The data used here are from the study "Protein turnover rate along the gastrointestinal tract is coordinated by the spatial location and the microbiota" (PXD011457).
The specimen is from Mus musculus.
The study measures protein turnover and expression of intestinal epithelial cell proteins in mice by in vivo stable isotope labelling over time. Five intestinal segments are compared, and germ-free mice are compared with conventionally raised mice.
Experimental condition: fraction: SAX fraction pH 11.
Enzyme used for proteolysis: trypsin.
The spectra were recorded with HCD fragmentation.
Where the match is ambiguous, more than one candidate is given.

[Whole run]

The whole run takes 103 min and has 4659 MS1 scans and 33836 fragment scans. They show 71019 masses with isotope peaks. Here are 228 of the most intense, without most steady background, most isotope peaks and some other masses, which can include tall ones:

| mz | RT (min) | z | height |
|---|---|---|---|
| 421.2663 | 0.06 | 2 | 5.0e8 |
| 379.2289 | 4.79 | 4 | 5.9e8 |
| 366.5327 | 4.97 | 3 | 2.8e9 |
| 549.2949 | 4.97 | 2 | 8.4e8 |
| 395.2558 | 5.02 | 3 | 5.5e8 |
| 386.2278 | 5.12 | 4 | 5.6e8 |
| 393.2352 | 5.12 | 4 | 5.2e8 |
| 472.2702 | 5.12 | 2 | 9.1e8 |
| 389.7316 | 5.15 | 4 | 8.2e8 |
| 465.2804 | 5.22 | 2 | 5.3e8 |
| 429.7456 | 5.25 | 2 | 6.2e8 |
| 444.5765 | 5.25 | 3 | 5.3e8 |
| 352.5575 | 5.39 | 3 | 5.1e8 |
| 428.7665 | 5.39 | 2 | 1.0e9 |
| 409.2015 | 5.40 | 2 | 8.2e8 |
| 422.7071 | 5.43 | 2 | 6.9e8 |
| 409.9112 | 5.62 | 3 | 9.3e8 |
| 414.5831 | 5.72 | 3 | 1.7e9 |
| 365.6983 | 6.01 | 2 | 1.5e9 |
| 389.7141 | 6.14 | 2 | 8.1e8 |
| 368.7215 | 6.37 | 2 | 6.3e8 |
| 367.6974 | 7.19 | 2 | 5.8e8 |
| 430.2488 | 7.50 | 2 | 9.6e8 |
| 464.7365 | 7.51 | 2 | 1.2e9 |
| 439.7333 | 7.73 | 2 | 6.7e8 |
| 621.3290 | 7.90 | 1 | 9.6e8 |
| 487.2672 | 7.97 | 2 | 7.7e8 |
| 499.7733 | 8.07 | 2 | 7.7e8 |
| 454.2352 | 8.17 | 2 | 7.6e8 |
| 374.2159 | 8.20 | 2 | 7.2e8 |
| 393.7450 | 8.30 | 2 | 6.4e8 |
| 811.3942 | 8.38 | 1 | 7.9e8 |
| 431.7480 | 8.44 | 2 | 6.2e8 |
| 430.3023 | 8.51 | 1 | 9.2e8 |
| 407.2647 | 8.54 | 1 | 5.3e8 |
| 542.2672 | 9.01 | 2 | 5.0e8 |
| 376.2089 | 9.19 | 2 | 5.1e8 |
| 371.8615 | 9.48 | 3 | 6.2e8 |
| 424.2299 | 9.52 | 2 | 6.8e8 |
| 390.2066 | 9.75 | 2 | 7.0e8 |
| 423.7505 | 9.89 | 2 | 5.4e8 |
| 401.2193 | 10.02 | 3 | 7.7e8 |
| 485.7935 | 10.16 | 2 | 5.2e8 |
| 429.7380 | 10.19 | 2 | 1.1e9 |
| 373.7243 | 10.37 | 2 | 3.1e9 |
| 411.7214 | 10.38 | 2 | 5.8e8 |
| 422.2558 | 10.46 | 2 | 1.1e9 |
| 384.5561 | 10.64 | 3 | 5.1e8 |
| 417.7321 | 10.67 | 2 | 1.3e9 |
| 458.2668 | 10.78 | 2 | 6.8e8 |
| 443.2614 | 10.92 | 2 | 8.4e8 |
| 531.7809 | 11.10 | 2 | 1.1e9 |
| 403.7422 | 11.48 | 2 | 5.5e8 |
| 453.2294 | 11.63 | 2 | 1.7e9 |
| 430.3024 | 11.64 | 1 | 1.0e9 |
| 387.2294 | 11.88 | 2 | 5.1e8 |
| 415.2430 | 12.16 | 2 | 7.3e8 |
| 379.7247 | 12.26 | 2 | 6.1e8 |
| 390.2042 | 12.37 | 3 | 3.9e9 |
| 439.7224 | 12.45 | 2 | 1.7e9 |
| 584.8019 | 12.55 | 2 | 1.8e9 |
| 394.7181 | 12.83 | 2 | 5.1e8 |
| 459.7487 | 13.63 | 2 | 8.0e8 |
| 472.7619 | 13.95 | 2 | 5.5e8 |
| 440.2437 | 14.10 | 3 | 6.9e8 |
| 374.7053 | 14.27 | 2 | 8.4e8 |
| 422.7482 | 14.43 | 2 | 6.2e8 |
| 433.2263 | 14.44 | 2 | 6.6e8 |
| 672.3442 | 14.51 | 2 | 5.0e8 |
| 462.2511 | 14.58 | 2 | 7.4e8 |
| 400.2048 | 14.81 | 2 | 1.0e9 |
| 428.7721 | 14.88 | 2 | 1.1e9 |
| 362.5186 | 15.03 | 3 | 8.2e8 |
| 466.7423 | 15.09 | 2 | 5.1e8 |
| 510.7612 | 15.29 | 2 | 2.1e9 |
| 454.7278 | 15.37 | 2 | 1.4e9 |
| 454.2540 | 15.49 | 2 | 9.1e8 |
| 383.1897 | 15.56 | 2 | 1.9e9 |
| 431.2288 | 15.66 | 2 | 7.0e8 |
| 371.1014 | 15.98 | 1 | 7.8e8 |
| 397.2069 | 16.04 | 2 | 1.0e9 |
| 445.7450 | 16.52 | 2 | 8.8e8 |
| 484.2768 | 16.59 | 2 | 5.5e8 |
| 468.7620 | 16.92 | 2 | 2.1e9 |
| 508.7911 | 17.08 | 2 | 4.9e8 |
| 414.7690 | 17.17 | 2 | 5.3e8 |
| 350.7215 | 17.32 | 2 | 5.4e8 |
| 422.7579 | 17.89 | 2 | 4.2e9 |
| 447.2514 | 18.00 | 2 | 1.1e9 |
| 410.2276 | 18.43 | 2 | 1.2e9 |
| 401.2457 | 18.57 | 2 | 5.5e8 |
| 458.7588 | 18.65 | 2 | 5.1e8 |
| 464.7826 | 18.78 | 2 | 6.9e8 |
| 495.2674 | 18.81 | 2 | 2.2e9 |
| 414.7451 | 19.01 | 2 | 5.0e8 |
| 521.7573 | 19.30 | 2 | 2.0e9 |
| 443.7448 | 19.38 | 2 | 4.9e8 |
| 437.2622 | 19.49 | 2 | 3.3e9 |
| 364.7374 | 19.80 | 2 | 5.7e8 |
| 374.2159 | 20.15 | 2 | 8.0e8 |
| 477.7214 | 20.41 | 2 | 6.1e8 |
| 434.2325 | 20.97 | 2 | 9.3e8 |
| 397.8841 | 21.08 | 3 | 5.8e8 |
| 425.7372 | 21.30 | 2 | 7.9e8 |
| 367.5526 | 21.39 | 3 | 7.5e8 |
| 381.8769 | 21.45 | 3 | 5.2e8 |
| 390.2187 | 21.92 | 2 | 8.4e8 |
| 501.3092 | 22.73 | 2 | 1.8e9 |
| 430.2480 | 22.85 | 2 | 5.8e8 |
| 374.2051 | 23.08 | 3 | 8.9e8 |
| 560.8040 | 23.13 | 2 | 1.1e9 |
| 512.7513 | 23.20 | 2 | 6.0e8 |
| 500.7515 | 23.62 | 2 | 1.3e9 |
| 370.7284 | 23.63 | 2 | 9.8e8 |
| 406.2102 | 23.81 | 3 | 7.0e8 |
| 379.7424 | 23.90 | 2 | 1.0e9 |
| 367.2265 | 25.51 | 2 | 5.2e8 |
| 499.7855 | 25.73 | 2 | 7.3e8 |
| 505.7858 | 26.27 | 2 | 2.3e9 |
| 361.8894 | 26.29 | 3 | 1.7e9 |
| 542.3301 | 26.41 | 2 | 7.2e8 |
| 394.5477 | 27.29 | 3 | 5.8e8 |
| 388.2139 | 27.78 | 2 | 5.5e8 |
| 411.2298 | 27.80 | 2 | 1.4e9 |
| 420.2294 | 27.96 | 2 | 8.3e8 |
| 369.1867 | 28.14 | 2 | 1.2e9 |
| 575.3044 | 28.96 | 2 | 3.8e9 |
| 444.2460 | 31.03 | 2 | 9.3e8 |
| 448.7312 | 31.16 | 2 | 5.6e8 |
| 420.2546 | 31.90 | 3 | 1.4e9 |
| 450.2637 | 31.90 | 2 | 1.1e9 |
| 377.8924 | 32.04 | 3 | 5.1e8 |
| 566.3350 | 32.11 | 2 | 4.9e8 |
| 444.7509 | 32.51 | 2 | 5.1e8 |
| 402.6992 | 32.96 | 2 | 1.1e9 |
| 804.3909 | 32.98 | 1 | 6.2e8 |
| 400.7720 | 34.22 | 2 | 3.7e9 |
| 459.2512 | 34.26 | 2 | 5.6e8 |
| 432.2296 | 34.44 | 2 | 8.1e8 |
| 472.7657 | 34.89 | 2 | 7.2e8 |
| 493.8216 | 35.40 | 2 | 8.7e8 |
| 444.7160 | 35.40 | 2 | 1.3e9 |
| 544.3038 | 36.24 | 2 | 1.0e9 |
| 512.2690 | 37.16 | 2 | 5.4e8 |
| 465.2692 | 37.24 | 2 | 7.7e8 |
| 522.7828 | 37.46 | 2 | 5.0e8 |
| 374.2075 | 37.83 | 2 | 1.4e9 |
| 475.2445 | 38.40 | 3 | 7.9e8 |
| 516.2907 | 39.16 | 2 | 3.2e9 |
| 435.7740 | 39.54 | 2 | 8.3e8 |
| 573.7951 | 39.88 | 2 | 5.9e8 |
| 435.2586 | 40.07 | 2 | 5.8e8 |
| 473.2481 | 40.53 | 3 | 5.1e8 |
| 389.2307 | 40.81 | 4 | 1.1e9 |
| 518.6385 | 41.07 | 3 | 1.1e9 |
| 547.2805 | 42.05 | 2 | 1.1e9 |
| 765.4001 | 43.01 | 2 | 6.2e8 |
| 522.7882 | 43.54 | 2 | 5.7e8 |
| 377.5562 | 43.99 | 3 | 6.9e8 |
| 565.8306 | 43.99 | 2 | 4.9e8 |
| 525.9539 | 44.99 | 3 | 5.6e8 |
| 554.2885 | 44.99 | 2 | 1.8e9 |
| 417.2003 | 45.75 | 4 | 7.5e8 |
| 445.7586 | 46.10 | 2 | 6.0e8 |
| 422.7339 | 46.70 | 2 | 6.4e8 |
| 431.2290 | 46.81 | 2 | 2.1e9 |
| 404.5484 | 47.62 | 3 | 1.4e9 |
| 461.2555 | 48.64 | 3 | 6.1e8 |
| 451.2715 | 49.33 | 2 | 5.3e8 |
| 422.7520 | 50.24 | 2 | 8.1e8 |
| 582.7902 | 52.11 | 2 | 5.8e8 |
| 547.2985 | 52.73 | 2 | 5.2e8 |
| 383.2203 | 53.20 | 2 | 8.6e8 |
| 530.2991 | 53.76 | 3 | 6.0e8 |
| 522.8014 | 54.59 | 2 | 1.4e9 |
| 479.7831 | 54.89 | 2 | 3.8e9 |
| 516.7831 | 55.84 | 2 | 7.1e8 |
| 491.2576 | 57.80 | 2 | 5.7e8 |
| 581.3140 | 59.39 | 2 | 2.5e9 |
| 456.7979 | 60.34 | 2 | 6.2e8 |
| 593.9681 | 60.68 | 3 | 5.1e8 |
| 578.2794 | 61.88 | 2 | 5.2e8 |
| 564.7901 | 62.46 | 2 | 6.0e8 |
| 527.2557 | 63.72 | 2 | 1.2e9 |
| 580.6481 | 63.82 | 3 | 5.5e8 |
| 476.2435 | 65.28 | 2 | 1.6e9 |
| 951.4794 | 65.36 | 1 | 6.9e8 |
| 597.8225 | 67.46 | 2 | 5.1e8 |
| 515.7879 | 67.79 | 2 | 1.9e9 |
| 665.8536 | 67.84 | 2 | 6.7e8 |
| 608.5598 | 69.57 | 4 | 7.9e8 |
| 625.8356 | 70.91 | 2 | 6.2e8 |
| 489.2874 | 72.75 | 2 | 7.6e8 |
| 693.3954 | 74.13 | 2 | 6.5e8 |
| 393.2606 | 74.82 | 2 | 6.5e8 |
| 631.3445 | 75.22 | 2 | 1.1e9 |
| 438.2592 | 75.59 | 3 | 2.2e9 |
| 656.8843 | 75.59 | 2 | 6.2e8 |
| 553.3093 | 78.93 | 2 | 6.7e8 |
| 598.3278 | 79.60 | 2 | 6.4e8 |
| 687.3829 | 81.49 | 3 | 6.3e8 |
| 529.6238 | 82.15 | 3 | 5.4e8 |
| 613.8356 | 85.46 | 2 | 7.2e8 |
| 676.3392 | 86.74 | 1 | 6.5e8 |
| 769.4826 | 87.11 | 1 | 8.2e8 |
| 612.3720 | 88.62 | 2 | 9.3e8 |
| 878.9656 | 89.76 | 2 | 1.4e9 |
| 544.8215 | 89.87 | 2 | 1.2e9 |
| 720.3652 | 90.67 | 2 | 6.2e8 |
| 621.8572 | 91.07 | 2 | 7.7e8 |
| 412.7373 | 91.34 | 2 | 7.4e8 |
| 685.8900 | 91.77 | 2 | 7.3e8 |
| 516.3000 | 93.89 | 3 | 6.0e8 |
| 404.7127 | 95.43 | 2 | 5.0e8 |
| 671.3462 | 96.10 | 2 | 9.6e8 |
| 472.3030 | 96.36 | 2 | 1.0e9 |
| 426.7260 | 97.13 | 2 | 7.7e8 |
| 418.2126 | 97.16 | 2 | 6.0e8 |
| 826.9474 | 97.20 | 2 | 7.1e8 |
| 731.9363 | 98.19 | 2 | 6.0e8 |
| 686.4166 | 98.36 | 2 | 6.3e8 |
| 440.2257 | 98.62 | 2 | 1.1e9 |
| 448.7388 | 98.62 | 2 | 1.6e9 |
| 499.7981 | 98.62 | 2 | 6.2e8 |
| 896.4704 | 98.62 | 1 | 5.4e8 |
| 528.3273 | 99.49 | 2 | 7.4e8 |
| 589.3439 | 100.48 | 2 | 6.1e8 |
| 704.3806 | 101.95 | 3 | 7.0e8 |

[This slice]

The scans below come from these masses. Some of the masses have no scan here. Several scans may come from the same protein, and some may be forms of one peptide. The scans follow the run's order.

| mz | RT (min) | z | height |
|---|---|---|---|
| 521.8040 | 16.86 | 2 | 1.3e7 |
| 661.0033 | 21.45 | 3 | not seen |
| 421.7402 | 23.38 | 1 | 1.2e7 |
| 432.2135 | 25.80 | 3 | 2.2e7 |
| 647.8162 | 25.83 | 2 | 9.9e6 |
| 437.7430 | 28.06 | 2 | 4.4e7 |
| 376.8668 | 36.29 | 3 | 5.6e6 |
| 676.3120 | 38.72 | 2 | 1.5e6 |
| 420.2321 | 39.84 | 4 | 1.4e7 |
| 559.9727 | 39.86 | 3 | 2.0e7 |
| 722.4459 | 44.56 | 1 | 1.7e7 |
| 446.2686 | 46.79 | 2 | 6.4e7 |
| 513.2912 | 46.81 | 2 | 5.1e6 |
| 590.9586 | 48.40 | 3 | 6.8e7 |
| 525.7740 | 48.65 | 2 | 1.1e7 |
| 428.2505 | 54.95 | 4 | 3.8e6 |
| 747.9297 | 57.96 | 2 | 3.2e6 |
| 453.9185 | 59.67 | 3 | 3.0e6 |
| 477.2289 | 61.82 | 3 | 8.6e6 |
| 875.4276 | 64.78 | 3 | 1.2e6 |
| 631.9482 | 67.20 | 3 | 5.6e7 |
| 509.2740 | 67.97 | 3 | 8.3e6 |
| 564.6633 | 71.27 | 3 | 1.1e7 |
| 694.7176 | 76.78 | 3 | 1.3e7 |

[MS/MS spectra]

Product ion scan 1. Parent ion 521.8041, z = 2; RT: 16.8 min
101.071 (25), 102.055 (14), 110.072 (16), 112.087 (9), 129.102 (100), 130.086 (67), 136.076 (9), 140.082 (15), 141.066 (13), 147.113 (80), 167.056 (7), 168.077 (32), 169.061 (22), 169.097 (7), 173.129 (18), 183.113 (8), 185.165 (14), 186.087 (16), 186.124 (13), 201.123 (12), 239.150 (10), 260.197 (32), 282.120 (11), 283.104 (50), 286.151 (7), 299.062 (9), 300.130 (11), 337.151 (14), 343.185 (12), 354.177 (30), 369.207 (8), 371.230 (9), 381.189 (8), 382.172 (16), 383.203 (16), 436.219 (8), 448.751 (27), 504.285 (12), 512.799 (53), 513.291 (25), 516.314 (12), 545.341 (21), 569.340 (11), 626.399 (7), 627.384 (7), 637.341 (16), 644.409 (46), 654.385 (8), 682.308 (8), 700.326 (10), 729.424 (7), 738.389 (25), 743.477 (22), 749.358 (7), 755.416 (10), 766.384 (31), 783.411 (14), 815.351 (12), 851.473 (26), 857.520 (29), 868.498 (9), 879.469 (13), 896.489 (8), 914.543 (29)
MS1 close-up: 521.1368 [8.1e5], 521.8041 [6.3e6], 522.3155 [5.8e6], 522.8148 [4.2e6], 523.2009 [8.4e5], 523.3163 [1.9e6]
Annotation:
y1 +K 147.113
y2 +L 260.197
y4 +RE 545.341
y5 +V 644.409
y6 +V 743.477
y7 +N 857.520
y8 +G 914.543
b2 +QG 186.087
b3 +N 300.130
b7 783.411
b8 +L 896.489
b8^2+ 448.751
y1-H2O 129.102
y1-NH3 130.086
y3-H2O 371.230
y5-H2O 626.399
y5-NH3 627.384
b2-H2O 168.077
b2-NH3 169.061
b3-H2O 282.120
b3-NH3 283.104
b4-H2O 381.189
b4-NH3 382.172
b6-NH3 637.341
b7-NH3 766.384
b7-H2O^2+ 383.203
b8-NH3 879.469
a1 101.071
a7 755.416
a8 868.498
precursor-H2O^2+ 512.799
precursor-NH3^2+ 513.291
internal-RE 286.151
imm E 102.055
imm R-NH3 112.087
Peptide: QGNVVRELK (0.99)
From: Methionine--tRNA ligase, cytoplasmic (Mars1, Q68FL6)

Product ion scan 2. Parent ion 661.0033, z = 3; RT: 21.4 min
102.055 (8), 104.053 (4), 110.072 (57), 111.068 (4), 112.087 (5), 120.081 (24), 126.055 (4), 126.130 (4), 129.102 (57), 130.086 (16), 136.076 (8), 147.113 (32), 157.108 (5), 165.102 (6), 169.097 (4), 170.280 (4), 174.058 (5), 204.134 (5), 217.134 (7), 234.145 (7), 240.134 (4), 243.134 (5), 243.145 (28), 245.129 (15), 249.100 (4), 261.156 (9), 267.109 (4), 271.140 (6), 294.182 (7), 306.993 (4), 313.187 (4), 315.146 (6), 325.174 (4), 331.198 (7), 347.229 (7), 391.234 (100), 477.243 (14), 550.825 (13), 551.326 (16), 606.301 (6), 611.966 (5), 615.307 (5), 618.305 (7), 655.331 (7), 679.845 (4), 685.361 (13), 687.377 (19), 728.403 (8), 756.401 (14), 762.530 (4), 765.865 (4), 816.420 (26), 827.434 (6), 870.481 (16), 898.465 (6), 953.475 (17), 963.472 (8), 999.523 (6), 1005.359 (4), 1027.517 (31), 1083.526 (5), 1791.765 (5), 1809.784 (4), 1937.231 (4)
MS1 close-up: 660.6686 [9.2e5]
Annotation:
y1 +K 147.113
y2 +S 234.145
y3 +P 331.198
y6 +ARE 687.377
y7 +E 816.420
y8 +H 953.475
y8^2+ 477.243
b7 685.361
b8 +A 756.401
b9 +A 827.434
b10 +A 898.465
b11 +E 1027.517
y1-H2O 129.102
y1-NH3 130.086
y3-H2O 313.187
a8 728.403
a10 870.481
a11 999.523
imm E 102.055
imm H 110.072
imm R-NH3 112.087
Peptide: RPASVSSAAAEHEAREPSK picked at isotope +1 (0.99)
From: Interferon regulatory factor 2-binding protein 2 (Irf2bp2, E9Q1P8)

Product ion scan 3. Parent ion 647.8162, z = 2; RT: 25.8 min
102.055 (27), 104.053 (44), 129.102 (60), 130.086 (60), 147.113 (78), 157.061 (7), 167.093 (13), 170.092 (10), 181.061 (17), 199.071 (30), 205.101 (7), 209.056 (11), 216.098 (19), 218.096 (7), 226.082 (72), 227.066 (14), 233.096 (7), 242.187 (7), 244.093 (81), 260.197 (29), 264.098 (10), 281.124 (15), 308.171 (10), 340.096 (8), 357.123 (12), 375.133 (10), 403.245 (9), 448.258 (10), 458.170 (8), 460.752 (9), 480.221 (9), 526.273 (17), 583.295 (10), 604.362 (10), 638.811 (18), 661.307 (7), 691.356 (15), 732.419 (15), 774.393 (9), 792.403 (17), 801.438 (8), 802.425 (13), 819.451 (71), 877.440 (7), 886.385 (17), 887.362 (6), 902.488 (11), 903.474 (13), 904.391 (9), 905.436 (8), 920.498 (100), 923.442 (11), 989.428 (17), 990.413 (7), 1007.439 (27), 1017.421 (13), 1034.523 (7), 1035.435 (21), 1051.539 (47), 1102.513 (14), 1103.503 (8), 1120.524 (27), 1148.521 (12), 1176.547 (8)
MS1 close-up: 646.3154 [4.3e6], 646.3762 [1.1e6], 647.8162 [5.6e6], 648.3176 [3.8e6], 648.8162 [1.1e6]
Annotation:
y1 +K 147.113
y2 +L 260.197
y4 +GM 448.258
y5 +R 604.362
y6 +Q 732.419
y7 +S 819.451
y8 +T 920.498
y8^2+ 460.752
y9 +M 1051.539
y9^2+ 526.273
y10^2+ +N 583.295
b2 +EN 244.093
b3 +M 375.133
b8 904.391
b9 +M 1035.435
b10 +L 1148.521
y1-H2O 129.102
y1-NH3 130.086
y2-H2O 242.187
y7-H2O 801.438
y7-NH3 802.425
y8-H2O 902.488
y8-NH3 903.474
b2-H2O 226.082
b2-NH3 227.066
b3-H2O 357.123
b4-H2O 458.170
b8-H2O 886.385
b8-NH3 887.362
b9-H2O 1017.421
a1 102.055
a2 216.098
a9 1007.439
a10 1120.524
precursor-H2O^2+ 638.811
internal-MT-CO 205.101
internal-MT 233.096
imm M 104.053
Peptide: ENMTSQRGMLK (0.99)
From: Golgi SNAP receptor complex member 1 (Gosr1, O88630)

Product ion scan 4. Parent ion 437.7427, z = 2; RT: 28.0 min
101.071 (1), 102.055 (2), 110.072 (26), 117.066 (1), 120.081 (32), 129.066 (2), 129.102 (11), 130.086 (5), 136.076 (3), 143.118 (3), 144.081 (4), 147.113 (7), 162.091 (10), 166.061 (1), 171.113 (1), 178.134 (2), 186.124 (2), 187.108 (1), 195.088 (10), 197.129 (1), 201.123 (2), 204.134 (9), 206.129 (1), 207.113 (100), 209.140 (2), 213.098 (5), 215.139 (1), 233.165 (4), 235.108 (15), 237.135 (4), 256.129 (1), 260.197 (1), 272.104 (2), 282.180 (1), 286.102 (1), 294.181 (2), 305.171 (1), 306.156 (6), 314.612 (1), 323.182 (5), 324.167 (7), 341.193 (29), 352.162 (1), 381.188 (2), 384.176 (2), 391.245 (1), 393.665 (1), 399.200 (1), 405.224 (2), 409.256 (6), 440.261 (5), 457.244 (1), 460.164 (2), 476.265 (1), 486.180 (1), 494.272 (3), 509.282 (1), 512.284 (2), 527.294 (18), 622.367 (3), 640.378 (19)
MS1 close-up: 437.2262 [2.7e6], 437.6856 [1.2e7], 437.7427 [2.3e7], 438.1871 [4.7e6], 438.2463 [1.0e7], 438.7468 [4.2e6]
Annotation:
y1 +K 147.113
y2 +G 204.134
y3 +H 341.193
y4 +V 440.261
y5 +S 527.294
y6 +L 640.378
b2 +SF 235.108
y1-H2O 129.102
y1-NH3 130.086
y2-H2O 186.124
y2-NH3 187.108
y3-H2O 323.182
y3-NH3 324.167
y5-H2O 509.282
y6-H2O 622.367
a2 207.113
internal-HG 195.088
internal-LS 201.123
internal-VH-CO 209.140
internal-VH 237.135
internal-SVHG 381.188
imm H 110.072
imm F 120.081
Peptide: SFLSVHGK (0.99)
From: UDP-glucose:glycoprotein glucosyltransferase 1 (Uggt1, Q6P5E4)

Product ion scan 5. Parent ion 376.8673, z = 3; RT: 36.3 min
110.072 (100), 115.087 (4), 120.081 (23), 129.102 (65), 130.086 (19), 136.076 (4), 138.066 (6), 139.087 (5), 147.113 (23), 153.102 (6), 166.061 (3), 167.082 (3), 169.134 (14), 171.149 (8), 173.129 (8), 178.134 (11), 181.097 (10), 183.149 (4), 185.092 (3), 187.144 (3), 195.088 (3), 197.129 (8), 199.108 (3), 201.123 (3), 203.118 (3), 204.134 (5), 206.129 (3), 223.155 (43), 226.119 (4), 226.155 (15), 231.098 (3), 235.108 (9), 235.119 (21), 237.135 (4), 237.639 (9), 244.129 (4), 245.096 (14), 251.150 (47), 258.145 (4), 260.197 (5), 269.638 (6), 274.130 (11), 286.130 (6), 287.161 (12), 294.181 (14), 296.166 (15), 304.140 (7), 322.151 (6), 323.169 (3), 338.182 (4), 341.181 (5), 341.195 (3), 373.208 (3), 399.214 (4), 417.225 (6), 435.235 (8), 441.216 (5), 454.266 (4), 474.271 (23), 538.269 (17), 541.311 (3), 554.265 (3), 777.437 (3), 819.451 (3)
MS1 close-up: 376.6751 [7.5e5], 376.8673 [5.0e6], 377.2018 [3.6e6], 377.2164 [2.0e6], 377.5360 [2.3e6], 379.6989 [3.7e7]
Annotation:
y1 +K 147.113
y2 +F 294.181
y3 +M[Oxidation] 441.216
y4 +P 538.269
y4^2+ 269.638
b2 +HL 251.150
b5^2+ +PKD 296.166
y1-H2O 129.102
y1-NH3 130.086
y4-CH4SO 474.271
y4-CH4SO^2+ 237.639
b5-H2O^2+ 287.161
a2 223.155
internal-PK 226.155
internal-KD 244.129
internal-PM[Oxidation] 245.096
internal-PKD 341.181
internal-LPKD 454.266
imm H 110.072
imm F 120.081
Peptide: HLPKDPM[Oxidation]FK (0.99)
From: Citrate synthase, mitochondrial (Cs, Q9CZU6)

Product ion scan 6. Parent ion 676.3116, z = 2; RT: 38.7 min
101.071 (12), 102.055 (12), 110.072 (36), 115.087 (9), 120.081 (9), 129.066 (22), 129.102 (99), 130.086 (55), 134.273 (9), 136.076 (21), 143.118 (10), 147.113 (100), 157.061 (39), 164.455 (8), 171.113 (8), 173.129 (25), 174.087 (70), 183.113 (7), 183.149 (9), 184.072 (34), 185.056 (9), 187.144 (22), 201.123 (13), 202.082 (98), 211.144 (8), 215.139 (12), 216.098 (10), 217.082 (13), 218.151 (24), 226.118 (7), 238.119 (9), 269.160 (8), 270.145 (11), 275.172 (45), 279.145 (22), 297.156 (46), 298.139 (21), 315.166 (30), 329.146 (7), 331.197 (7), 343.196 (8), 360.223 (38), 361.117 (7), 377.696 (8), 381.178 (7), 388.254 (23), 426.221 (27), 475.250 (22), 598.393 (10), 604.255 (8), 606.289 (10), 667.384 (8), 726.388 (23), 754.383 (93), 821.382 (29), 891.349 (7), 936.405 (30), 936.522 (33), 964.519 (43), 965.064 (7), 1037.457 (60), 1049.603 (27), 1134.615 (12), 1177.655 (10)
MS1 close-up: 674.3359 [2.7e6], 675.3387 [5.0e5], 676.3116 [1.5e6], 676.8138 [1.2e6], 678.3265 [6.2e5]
Annotation:
y1 +K 147.113
y3 +NV 360.223
y4 +D 475.250
y5 +M 606.289
y7 +SQ 821.382
y8 +D 936.405
y9 +T 1037.457
b2 +NS 202.082
b3 +I 315.166
y1-H2O 129.102
y1-NH3 130.086
y3-NH3 343.196
b2-H2O 184.072
b2-NH3 185.056
b3-H2O 297.156
b3-NH3 298.139
a2 174.087
internal-SI-CO 173.129
internal-SI-H2O 183.113
internal-IT-CO 187.144
internal-SI 201.123
internal-IT 215.139
internal-SQ 216.098
internal-TD 217.082
internal-DNV 329.146
internal-MDN 361.117
imm Q 101.071
Peptide: NSITDSQMDNVK (0.99)
From: BRCA1-A complex subunit Abraxas 1 (Abraxas1, Q8BPZ8)

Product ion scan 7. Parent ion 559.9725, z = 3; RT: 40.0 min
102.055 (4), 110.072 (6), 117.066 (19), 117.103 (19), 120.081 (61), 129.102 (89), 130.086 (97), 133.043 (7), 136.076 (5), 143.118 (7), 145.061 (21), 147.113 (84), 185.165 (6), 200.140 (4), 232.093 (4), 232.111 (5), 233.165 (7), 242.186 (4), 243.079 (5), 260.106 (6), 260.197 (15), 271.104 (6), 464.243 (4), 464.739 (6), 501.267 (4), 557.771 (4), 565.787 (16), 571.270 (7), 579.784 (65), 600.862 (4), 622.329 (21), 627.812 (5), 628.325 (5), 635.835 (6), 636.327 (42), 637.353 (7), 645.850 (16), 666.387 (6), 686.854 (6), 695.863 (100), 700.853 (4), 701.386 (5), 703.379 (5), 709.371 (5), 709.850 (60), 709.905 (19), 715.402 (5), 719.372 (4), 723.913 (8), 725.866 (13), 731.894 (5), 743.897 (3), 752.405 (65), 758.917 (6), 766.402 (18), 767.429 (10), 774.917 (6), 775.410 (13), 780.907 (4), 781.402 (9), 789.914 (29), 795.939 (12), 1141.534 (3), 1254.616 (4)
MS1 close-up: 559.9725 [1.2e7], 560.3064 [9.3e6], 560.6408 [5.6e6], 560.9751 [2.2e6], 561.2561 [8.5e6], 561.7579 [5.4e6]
Annotation:
y1 +K 147.113
y2 +L 260.197
y12^2+ 723.913
y13^2+ +S 767.429
y14^2+ +G 795.939
b2 +SG 145.061
b3 +S 232.093
b9^2+ 464.739
b11^2+ +TE 579.784
b12^2+ +L 636.327
b14^2+ +FL 766.402
y1-H2O 129.102
y1-NH3 130.086
y2-H2O 242.186
y10-NH3^2+ 637.353
y12-NH3^2+ 715.402
y13-NH3^2+ 758.917
b4-H2O 271.104
b11-NH3 1141.534
b11-NH3^2+ 571.270
b12-NH3 1254.616
b12-NH3^2+ 627.812
b13-H2O^2+ 700.853
a2 117.066
imm E 102.055
imm F 120.081
Peptide: SGSGVNNRRTELFLK (0.99)
From: Golgi SNAP receptor complex member 1 (Gosr1, O88630)

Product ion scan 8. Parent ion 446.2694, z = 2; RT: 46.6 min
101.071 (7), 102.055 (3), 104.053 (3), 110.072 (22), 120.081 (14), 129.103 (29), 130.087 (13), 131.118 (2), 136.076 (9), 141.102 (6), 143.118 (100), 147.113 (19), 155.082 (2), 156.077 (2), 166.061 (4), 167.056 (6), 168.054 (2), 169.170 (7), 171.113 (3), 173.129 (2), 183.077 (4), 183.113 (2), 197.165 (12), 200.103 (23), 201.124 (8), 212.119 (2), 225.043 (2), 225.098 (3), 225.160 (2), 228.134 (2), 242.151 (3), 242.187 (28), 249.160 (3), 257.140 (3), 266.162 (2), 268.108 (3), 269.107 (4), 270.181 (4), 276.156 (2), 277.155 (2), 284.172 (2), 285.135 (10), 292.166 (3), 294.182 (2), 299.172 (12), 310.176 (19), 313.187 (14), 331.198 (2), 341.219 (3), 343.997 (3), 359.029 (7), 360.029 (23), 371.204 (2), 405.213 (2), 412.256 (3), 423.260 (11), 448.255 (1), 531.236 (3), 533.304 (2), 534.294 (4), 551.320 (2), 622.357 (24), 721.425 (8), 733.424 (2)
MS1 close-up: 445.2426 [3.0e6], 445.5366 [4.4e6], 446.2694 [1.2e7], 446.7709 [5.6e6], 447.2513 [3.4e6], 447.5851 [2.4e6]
Annotation:
y1 +K 147.113
y2 +Y 310.176
y3 +L 423.260
y4 +Q 551.320
y5 +A 622.357
y6 +V 721.425
b1 +[Carbamidomethyl]-L 171.113
b2 +V 270.181
b3 +A 341.219
y1-H2O 129.103
y1-NH3 130.087
y2-H2O 292.166
y4-NH3 534.294
a1 143.118
a2 242.187
internal-AQ 200.103
internal-QL 242.151
internal-LY-CO 249.160
internal-LY 277.155
internal-VAQ 299.172
internal-AQL 313.187
internal-QLY 405.213
internal-VAQL 412.256
imm Q 101.071
imm Y 136.076
Peptide: [Carbamidomethyl]-LVAQLYK (0.90)
From: Citrate synthase, mitochondrial (Cs, Q9CZU6)

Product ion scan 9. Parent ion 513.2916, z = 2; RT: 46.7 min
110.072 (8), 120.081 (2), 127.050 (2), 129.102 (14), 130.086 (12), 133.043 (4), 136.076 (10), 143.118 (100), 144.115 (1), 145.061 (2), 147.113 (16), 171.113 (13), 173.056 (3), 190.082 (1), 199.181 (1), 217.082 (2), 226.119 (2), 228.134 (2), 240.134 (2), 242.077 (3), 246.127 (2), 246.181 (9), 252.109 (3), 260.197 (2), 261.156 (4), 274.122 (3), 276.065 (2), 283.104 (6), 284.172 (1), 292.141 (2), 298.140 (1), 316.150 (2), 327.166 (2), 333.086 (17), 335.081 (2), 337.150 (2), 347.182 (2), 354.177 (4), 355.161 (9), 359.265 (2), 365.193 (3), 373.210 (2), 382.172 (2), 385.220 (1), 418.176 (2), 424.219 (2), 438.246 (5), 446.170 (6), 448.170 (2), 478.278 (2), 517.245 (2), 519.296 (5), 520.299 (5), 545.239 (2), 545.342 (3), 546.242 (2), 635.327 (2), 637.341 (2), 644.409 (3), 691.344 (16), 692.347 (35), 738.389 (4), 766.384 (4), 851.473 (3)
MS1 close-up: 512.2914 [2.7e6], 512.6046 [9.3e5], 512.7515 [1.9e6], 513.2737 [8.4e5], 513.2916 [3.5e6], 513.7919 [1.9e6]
Relative to scan 1, the neutral mass is about 17.02 Da lighter. The peaks in common include that scan's y1, y2, y4 and y5. Shifted by that mass: scan 1's b3 to 283.104, b7 to 766.384.
Annotation:
y1 +K 147.113
y2 +L 260.197
y4 +RE 545.342
y5 +V 644.409
b3 +[Gln->pyro-Glu]-QGN 283.104
b4 +V 382.172
b6 +VR 637.341
b7 +E 766.384
y1-H2O 129.102
y1-NH3 130.086
a4 354.177
a7 738.389
Peptide: [Gln->pyro-Glu]-QGNVVRELK (0.90)
From: Methionine--tRNA ligase, cytoplasmic (Mars1, Q68FL6)

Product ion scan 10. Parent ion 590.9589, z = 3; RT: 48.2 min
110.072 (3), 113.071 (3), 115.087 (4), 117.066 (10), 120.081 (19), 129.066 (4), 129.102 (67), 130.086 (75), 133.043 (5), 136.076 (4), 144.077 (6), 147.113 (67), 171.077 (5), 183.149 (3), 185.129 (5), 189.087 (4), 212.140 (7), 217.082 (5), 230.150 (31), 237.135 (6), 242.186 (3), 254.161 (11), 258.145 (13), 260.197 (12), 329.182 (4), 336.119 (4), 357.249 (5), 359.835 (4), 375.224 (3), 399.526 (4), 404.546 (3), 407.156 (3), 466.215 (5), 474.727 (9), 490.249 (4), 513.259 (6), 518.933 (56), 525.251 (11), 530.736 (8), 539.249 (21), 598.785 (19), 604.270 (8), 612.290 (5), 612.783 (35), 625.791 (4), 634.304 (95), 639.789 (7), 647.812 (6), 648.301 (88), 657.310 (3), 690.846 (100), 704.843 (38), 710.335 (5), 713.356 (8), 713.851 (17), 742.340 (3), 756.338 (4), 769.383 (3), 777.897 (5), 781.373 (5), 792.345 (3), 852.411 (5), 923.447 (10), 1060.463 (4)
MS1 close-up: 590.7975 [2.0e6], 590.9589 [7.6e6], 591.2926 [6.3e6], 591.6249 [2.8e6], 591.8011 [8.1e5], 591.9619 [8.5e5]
Annotation:
y1 +K 147.113
y2 +L 260.197
y12^2+ 777.897
y12^3+ 518.933
b2 +TD 217.082
b12^2+ 756.338
y1-H2O 129.102
y1-NH3 130.086
y2-H2O 242.186
y12-NH3^2+ 769.383
a2 189.087
imm F 120.081
imm C(cam) 133.043
imm Y 136.076
Peptide: TDPRYSC[Carbamidomethyl]QREFALK (0.60)
From: Citrate synthase, mitochondrial (Cs, Q9CZU6), if the peptide is right

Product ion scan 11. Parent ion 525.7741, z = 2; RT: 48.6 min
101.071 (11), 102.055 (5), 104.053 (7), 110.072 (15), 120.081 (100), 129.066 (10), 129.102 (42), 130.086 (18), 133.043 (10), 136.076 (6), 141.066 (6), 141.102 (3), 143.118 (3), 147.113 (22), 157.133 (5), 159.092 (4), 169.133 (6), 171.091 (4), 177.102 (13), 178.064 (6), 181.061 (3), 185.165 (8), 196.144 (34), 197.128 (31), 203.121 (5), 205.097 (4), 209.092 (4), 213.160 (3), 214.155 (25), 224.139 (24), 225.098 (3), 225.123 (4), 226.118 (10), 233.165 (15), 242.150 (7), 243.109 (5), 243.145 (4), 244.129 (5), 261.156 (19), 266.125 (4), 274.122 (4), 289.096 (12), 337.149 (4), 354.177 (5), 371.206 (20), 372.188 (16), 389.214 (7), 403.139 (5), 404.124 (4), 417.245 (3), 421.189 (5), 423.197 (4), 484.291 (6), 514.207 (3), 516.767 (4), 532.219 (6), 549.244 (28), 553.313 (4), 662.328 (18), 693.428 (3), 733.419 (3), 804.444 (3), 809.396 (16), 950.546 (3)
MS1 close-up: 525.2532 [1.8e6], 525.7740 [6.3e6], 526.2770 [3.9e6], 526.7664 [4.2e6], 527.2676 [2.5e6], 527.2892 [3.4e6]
Annotation:
y1 +K 147.113
y2 +N 261.156
y4 +C[Carbamidomethyl]Q 549.244
y6 +FL 809.396
b2 +QL 242.150
b3 +F 389.214
b5 +LC[Carbamidomethyl] 662.328
y1-H2O 129.102
y1-NH3 130.086
y2-H2O 243.145
y2-NH3 244.129
y4-NH3 532.219
b2-H2O 224.139
b2-NH3 225.123
b3-H2O 371.206
b3-NH3 372.188
b4-H2O 484.291
a1 101.071
a2 214.155
precursor-H2O^2+ 516.767
internal-QN 243.109
internal-LC[Carbamidomethyl] 274.122
internal-C[Carbamidomethyl]Q 289.096
internal-C[Carbamidomethyl]QN 403.139
internal-FLC[Carbamidomethyl] 421.189
imm F 120.081
imm C(cam) 133.043
Peptide: QLFLC[Carbamidomethyl]QNK (0.99)
From: Leucine-rich repeat-containing protein 19 (Lrrc19, Q8BZT5)

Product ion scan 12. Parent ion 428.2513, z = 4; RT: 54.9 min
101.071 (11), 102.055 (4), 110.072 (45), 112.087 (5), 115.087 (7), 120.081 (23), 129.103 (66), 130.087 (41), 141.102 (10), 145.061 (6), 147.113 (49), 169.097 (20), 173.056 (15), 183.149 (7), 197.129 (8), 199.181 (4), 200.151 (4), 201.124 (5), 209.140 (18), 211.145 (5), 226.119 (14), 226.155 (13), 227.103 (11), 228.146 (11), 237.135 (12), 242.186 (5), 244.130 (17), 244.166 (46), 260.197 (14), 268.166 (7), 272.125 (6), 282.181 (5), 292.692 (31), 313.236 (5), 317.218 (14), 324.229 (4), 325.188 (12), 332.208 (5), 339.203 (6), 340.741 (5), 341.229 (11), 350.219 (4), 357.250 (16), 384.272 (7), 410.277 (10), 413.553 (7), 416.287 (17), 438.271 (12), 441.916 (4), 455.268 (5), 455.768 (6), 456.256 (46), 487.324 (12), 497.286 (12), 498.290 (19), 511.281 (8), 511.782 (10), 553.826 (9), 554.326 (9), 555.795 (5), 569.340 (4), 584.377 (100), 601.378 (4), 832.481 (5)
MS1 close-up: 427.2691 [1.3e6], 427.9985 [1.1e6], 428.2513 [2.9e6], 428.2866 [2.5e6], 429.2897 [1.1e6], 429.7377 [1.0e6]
Annotation:
y1 +K 147.113
y2 +P 244.166
y3 +L 357.250
b2 +RA 228.146
b3 +L 341.229
b4 +D 456.256
b5 +L 569.340
b9^2+ 555.795
b10^3+ +Q 413.553
y1-H2O 129.103
y1-NH3 130.087
y2-H2O 226.155
y8-NH3^2+ 511.281
a2 200.151
a3 313.236
internal-ILP 324.229
imm Q 101.071
imm H 110.072
imm R-NH3 112.087
y8-NH3^2+ isotope 511.782
Peptide: RALDLTM[Oxidation]RHQILPK picked at isotope +2 (0.98)
From: Cytochrome b-c1 complex subunit 7 (Uqcrb, Q9D855)

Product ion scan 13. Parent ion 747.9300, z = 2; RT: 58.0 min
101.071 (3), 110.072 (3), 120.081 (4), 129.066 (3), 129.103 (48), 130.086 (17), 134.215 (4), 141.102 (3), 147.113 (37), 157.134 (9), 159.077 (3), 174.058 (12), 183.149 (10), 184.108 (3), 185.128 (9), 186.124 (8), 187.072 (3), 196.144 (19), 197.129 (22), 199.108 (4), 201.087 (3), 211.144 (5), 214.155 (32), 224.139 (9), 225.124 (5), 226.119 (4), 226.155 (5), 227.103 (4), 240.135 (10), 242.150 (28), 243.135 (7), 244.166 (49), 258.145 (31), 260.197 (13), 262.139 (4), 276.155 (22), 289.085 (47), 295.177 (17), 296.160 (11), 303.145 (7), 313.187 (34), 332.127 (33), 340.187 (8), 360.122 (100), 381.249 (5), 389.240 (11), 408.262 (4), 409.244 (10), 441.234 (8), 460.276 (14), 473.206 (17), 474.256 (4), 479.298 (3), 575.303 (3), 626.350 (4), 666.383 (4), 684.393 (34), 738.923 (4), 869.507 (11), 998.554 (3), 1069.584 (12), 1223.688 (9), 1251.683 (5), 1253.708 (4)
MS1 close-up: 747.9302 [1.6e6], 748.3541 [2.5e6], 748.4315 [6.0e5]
Annotation:
y1 +K 147.113
y2 +P 244.166
y4 +ET 474.256
y6 +PI 684.393
y8 +GK 869.507
y9 +E 998.554
y10 +A 1069.584
y12 +AL 1253.708
b2 +QL 242.150
b3 +A 313.187
b6 +LAE 626.350
b12 1251.683
y1-H2O 129.103
y1-NH3 130.086
y2-H2O 226.155
y6-H2O 666.383
b2-H2O 224.139
b2-NH3 225.124
b3-H2O 295.177
b3-NH3 296.160
b4-H2O 408.262
b4-NH3 409.244
b5-H2O 479.298
a1 101.071
a2 214.155
precursor-H2O^2+ 738.923
internal-PIE 340.187
internal-PIET 441.234
Peptide: QLALAEGKPIETPK (0.99)
From: Methionine--tRNA ligase, cytoplasmic (Mars1, Q68FL6)

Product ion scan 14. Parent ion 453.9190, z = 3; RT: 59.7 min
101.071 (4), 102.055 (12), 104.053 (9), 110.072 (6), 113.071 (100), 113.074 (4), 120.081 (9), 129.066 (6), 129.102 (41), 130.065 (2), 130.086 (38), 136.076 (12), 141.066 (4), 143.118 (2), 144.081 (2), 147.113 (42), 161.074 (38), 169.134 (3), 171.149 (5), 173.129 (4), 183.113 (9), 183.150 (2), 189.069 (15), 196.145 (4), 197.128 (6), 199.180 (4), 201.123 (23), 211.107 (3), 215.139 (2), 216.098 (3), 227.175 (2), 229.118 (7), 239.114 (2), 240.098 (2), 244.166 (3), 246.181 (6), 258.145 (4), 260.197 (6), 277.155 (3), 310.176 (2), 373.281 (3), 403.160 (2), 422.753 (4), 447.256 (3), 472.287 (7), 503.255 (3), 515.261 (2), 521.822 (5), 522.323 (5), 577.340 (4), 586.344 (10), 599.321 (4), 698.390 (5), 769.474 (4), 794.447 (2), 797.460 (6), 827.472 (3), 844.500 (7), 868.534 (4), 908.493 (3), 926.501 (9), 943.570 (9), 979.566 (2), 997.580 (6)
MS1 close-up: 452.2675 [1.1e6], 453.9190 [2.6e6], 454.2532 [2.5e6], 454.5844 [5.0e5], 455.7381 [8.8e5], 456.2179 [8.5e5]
Annotation:
y1 +K 147.113
y2 +V 246.181
y4 +SN 447.256
y7 +QRI 844.500
y7^2+ 422.753
y8 +V 943.570
y8^2+ 472.287
y9^2+ +V 521.822
y10^2+ +E 586.344
b2 +GM 189.069
y1-H2O 129.102
y1-NH3 130.086
y7-NH3 827.472
y10-H2O^2+ 577.340
a2 161.074
imm Q 101.071
imm E 102.055
imm M 104.053
y9^2+ isotope 522.323
Peptide: GMEVVQRISNVK (0.99)
From: Peptidylprolyl isomerase domain and WD repeat-containing protein 1 (Ppwd1, Q8CEC6)

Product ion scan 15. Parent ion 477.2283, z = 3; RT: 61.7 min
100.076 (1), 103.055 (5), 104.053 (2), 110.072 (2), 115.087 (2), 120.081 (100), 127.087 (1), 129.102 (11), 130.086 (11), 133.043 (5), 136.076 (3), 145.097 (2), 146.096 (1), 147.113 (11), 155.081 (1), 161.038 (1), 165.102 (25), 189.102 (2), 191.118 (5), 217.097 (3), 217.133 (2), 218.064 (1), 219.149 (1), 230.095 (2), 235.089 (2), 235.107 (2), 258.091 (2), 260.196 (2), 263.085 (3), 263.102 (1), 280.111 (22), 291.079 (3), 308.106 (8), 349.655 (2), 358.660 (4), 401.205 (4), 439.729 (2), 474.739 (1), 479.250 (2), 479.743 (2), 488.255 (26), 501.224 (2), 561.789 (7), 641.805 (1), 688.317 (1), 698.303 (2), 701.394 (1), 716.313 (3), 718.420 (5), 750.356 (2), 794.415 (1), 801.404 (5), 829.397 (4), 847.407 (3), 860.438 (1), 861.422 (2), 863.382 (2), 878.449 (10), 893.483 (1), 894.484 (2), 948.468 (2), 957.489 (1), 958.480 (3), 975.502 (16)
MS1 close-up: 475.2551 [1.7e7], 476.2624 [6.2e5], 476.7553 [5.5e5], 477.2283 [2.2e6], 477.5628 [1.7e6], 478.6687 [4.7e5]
Annotation:
y1 +K 147.113
y2 +I 260.196
y6 718.420
y7 +C[Carbamidomethyl] 878.449
y7^2+ 439.729
y8 +P 975.502
y8^2+ 488.255
y9^2+ +F 561.789
y10^2+ +C[Carbamidomethyl] 641.805
b2 +FC[Carbamidomethyl] 308.106
y1-H2O 129.102
y1-NH3 130.086
y6-NH3 701.394
y7-H2O 860.438
y7-NH3 861.422
y8-H2O 957.489
y8-NH3 958.480
y8-H2O^2+ 479.250
y8-NH3^2+ 479.743
a2 280.111
internal-PC[Carbamidomethyl]-CO 230.095
internal-PC[Carbamidomethyl] 258.091
internal-PC[Carbamidomethyl]SR 501.224
internal-PC[Carbamidomethyl]SRQS 716.313
imm F 120.081
imm C(cam) 133.043
Peptide: FC[Carbamidomethyl]FPC[Carbamidomethyl]SRQSIK (0.99)
From: Interferon regulatory factor 2-binding protein 2 (Irf2bp2, E9Q1P8)

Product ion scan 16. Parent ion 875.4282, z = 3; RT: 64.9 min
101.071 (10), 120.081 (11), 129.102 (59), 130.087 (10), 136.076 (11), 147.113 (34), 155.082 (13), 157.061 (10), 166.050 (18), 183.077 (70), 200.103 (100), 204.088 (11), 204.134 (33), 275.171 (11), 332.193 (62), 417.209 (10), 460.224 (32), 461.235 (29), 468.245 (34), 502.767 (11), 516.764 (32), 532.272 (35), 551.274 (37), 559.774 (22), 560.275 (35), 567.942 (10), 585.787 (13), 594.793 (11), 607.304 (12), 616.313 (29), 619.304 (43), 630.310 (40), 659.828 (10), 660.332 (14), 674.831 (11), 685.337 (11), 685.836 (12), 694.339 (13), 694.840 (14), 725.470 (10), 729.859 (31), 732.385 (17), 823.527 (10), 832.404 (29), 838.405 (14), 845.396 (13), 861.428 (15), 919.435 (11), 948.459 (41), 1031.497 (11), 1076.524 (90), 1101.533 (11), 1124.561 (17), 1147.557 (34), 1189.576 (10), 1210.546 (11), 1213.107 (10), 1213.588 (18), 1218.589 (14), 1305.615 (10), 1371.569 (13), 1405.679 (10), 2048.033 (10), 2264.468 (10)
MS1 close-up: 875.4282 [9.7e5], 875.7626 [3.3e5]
Annotation:
y1 +K 147.113
y2 +G 204.134
y3 +A 275.171
y4 +G 332.193
y5 +E 461.235
y6 +A 532.272
y7 +S 619.304
y8 +L 732.385
y9 +E 861.428
y10 +S 948.459
y12 +GA 1076.524
y13 +A 1147.557
y14 +A 1218.589
y15 +S 1305.615
b2 +AQ 200.103
b10 1031.497
b11^2+ +S 559.774
b12^2+ +L 616.313
b13^2+ +S 659.828
b14 +S 1405.679
b18^2+ 838.405
y1-H2O 129.102
y1-NH3 130.087
y19-H2O^2+ 845.396
b2-NH3 183.077
b12-H2O^2+ 607.304
b14-H2O^2+ 694.339
b15-H2O^2+ 729.859
imm Q 101.071
b11^2+ isotope 560.275
b13^2+ isotope 660.332
b14-H2O^2+ isotope 694.840
Peptide: AQPAHRSPADSLSSAAGASELSAEGAGK picked at isotope +1 (0.99)
From: Interferon regulatory factor 2-binding protein 2 (Irf2bp2, E9Q1P8)

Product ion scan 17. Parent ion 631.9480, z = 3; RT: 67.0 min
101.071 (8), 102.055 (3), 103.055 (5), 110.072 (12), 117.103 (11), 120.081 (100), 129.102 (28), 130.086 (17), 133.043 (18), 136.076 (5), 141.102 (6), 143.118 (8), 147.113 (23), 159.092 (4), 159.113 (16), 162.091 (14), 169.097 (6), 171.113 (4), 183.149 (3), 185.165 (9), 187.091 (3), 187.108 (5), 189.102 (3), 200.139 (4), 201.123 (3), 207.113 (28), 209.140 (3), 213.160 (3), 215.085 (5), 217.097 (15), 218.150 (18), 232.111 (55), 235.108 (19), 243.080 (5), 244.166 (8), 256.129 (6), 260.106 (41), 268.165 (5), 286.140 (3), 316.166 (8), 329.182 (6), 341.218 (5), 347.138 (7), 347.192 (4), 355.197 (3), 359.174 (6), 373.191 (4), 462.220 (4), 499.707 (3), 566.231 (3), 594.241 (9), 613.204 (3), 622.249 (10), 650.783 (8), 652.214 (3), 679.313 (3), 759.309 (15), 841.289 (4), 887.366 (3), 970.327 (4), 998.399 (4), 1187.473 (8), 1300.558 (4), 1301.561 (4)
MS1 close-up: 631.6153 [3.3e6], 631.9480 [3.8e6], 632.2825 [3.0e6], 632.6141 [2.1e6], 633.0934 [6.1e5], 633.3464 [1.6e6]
Annotation: none made
Peptide: unidentified

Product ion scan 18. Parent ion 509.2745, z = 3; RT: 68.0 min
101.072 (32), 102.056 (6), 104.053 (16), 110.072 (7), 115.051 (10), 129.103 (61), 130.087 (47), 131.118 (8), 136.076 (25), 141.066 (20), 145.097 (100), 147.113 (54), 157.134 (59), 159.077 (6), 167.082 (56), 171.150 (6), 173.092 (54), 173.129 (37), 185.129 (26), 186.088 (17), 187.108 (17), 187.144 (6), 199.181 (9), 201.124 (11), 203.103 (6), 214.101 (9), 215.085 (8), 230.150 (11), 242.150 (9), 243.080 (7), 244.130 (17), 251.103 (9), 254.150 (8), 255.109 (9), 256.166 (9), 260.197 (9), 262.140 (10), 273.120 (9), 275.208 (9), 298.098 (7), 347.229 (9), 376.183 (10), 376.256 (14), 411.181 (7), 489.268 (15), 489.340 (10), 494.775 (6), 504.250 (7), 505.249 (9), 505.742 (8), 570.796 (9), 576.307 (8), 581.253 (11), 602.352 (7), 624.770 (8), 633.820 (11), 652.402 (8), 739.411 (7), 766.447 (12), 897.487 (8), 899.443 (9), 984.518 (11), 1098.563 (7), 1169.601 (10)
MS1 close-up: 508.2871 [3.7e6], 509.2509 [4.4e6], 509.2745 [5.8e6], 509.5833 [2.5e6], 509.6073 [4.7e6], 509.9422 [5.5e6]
Annotation:
y1 +K 147.113
y2 +K 275.208
y3 +T 376.256
y4 +L 489.340
y5 +Y 652.402
y6 +N 766.447
y7 +M 897.487
y8 +S 984.518
y9 +N 1098.563
y10 +A 1169.601
b2 +TA 173.092
b3 +A 244.130
y1-H2O 129.103
y1-NH3 130.087
a2 145.097
internal-ANS-H2O 255.109
internal-AAI 256.166
internal-ANS 273.120
imm M 104.053
imm Y 136.076
Peptide: TAAIANSMNYLTKK (0.99)
From: UDP-glucose:glycoprotein glucosyltransferase 1 (Uggt1, Q6P5E4)

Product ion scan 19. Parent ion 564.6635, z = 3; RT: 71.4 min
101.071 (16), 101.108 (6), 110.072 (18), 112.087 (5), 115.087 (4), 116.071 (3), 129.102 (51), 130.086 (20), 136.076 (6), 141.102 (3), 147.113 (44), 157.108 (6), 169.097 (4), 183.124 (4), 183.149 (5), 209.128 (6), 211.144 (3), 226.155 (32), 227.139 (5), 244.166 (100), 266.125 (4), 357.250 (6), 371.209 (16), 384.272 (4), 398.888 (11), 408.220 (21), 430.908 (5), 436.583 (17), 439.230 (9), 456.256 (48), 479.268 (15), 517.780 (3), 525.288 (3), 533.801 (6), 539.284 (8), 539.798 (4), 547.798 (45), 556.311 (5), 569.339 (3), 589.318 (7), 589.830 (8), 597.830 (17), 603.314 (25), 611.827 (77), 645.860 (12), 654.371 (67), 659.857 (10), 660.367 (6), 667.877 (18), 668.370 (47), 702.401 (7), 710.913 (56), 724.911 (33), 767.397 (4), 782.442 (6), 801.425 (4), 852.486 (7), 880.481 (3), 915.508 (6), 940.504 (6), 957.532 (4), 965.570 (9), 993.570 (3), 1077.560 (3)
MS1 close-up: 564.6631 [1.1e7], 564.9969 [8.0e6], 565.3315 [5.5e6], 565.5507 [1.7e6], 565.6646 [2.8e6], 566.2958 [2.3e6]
Annotation:
y1 +K 147.113
y2 +P 244.166
y3 +L 357.250
b4 456.256
b5 +L 569.339
b7 +TM 801.425
b8 +R 957.532
b8^2+ 479.268
b9^2+ +H 547.798
b10^2+ +Q 611.827
b11^2+ +I 668.370
b12^2+ +L 724.911
y1-H2O 129.102
y1-NH3 130.086
y2-H2O 226.155
y2-NH3 227.139
b4-NH3 439.230
b8-NH3 940.504
b9-NH3 1077.560
b9-NH3^2+ 539.284
b10-NH3^2+ 603.314
b11-NH3^2+ 659.857
internal-LP-CO 183.149
internal-LP 211.144
internal-HQ 266.125
imm Q 101.071
imm K 101.108
imm H 110.072
imm R-NH3 112.087
Peptide: RALDLTMRHQILPK (0.99)
From: Cytochrome b-c1 complex subunit 7 (Uqcrb, Q9D855)

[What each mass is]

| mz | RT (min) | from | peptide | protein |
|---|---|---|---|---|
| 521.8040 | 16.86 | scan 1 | QGNVVRELK | Mars1 |
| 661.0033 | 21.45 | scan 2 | RPASVSSAAAEHEAREPSK picked at isotope +1 | Irf2bp2 |
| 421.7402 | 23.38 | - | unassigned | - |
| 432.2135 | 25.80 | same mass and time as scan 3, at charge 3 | ENMTSQRGMLK | Gosr1 |
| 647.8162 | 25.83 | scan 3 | ENMTSQRGMLK | Gosr1 |
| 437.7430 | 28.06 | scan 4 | SFLSVHGK | Uggt1 |
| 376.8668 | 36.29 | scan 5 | HLPKDPM[Oxidation]FK | Cs |
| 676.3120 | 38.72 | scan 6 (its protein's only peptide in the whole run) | NSITDSQMDNVK | Abraxas1 (rests on one peptide) |
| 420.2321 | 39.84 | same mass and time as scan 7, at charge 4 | SGSGVNNRRTELFLK | Gosr1 |
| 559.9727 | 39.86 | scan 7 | SGSGVNNRRTELFLK | Gosr1 |
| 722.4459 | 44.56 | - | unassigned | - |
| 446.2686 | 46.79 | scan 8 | [Carbamidomethyl]-LVAQLYK | Cs |
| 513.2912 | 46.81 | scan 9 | [Gln->pyro-Glu]-QGNVVRELK | Mars1 |
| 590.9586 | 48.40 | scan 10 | TDPRYSC[Carbamidomethyl]QREFALK (uncertain) | Cs, if the peptide is right |
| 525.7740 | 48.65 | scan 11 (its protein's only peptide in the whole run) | QLFLC[Carbamidomethyl]QNK | Lrrc19 (rests on one peptide) |
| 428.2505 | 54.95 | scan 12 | RALDLTM[Oxidation]RHQILPK picked at isotope +2 | Uqcrb |
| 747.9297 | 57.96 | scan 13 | QLALAEGKPIETPK | Mars1 |
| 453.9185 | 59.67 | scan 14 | GMEVVQRISNVK | Ppwd1 |
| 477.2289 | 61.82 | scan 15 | FC[Carbamidomethyl]FPC[Carbamidomethyl]SRQSIK | Irf2bp2 |
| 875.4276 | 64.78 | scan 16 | AQPAHRSPADSLSSAAGASELSAEGAGK picked at isotope +1 | Irf2bp2 |
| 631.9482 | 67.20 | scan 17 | unassigned | - |
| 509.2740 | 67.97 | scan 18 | TAAIANSMNYLTKK | Uggt1 |
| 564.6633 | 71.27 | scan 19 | RALDLTMRHQILPK | Uqcrb |
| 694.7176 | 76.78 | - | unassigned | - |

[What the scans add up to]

- Scans 1, 9 and 13: 2 peptides of Methionine--tRNA ligase, cytoplasmic (Mars1, Q68FL6). These scans cover residues 854-862 and 884-897 of its 902 residues.
- Scans 2, 15 and 16: 3 peptides of Interferon regulatory factor 2-binding protein 2 (Irf2bp2, E9Q1P8). These scans cover residues 223-241, 244-271 and 512-522 of its 570 residues.
- Scans 3 and 7: 2 peptides of Golgi SNAP receptor complex member 1 (Gosr1, O88630). These scans cover residues 151-165 and 189-199 of its 250 residues.
- Scans 4 and 18: 2 peptides of UDP-glucose:glycoprotein glucosyltransferase 1 (Uggt1, Q6P5E4). These scans cover residues 149-156 and 732-745 of its 1551 residues.
- Scans 5 and 8: 2 peptides of Citrate synthase, mitochondrial (Cs, Q9CZU6). These scans cover residues 367-382 of its 464 residues. Scan 10 may belong here too.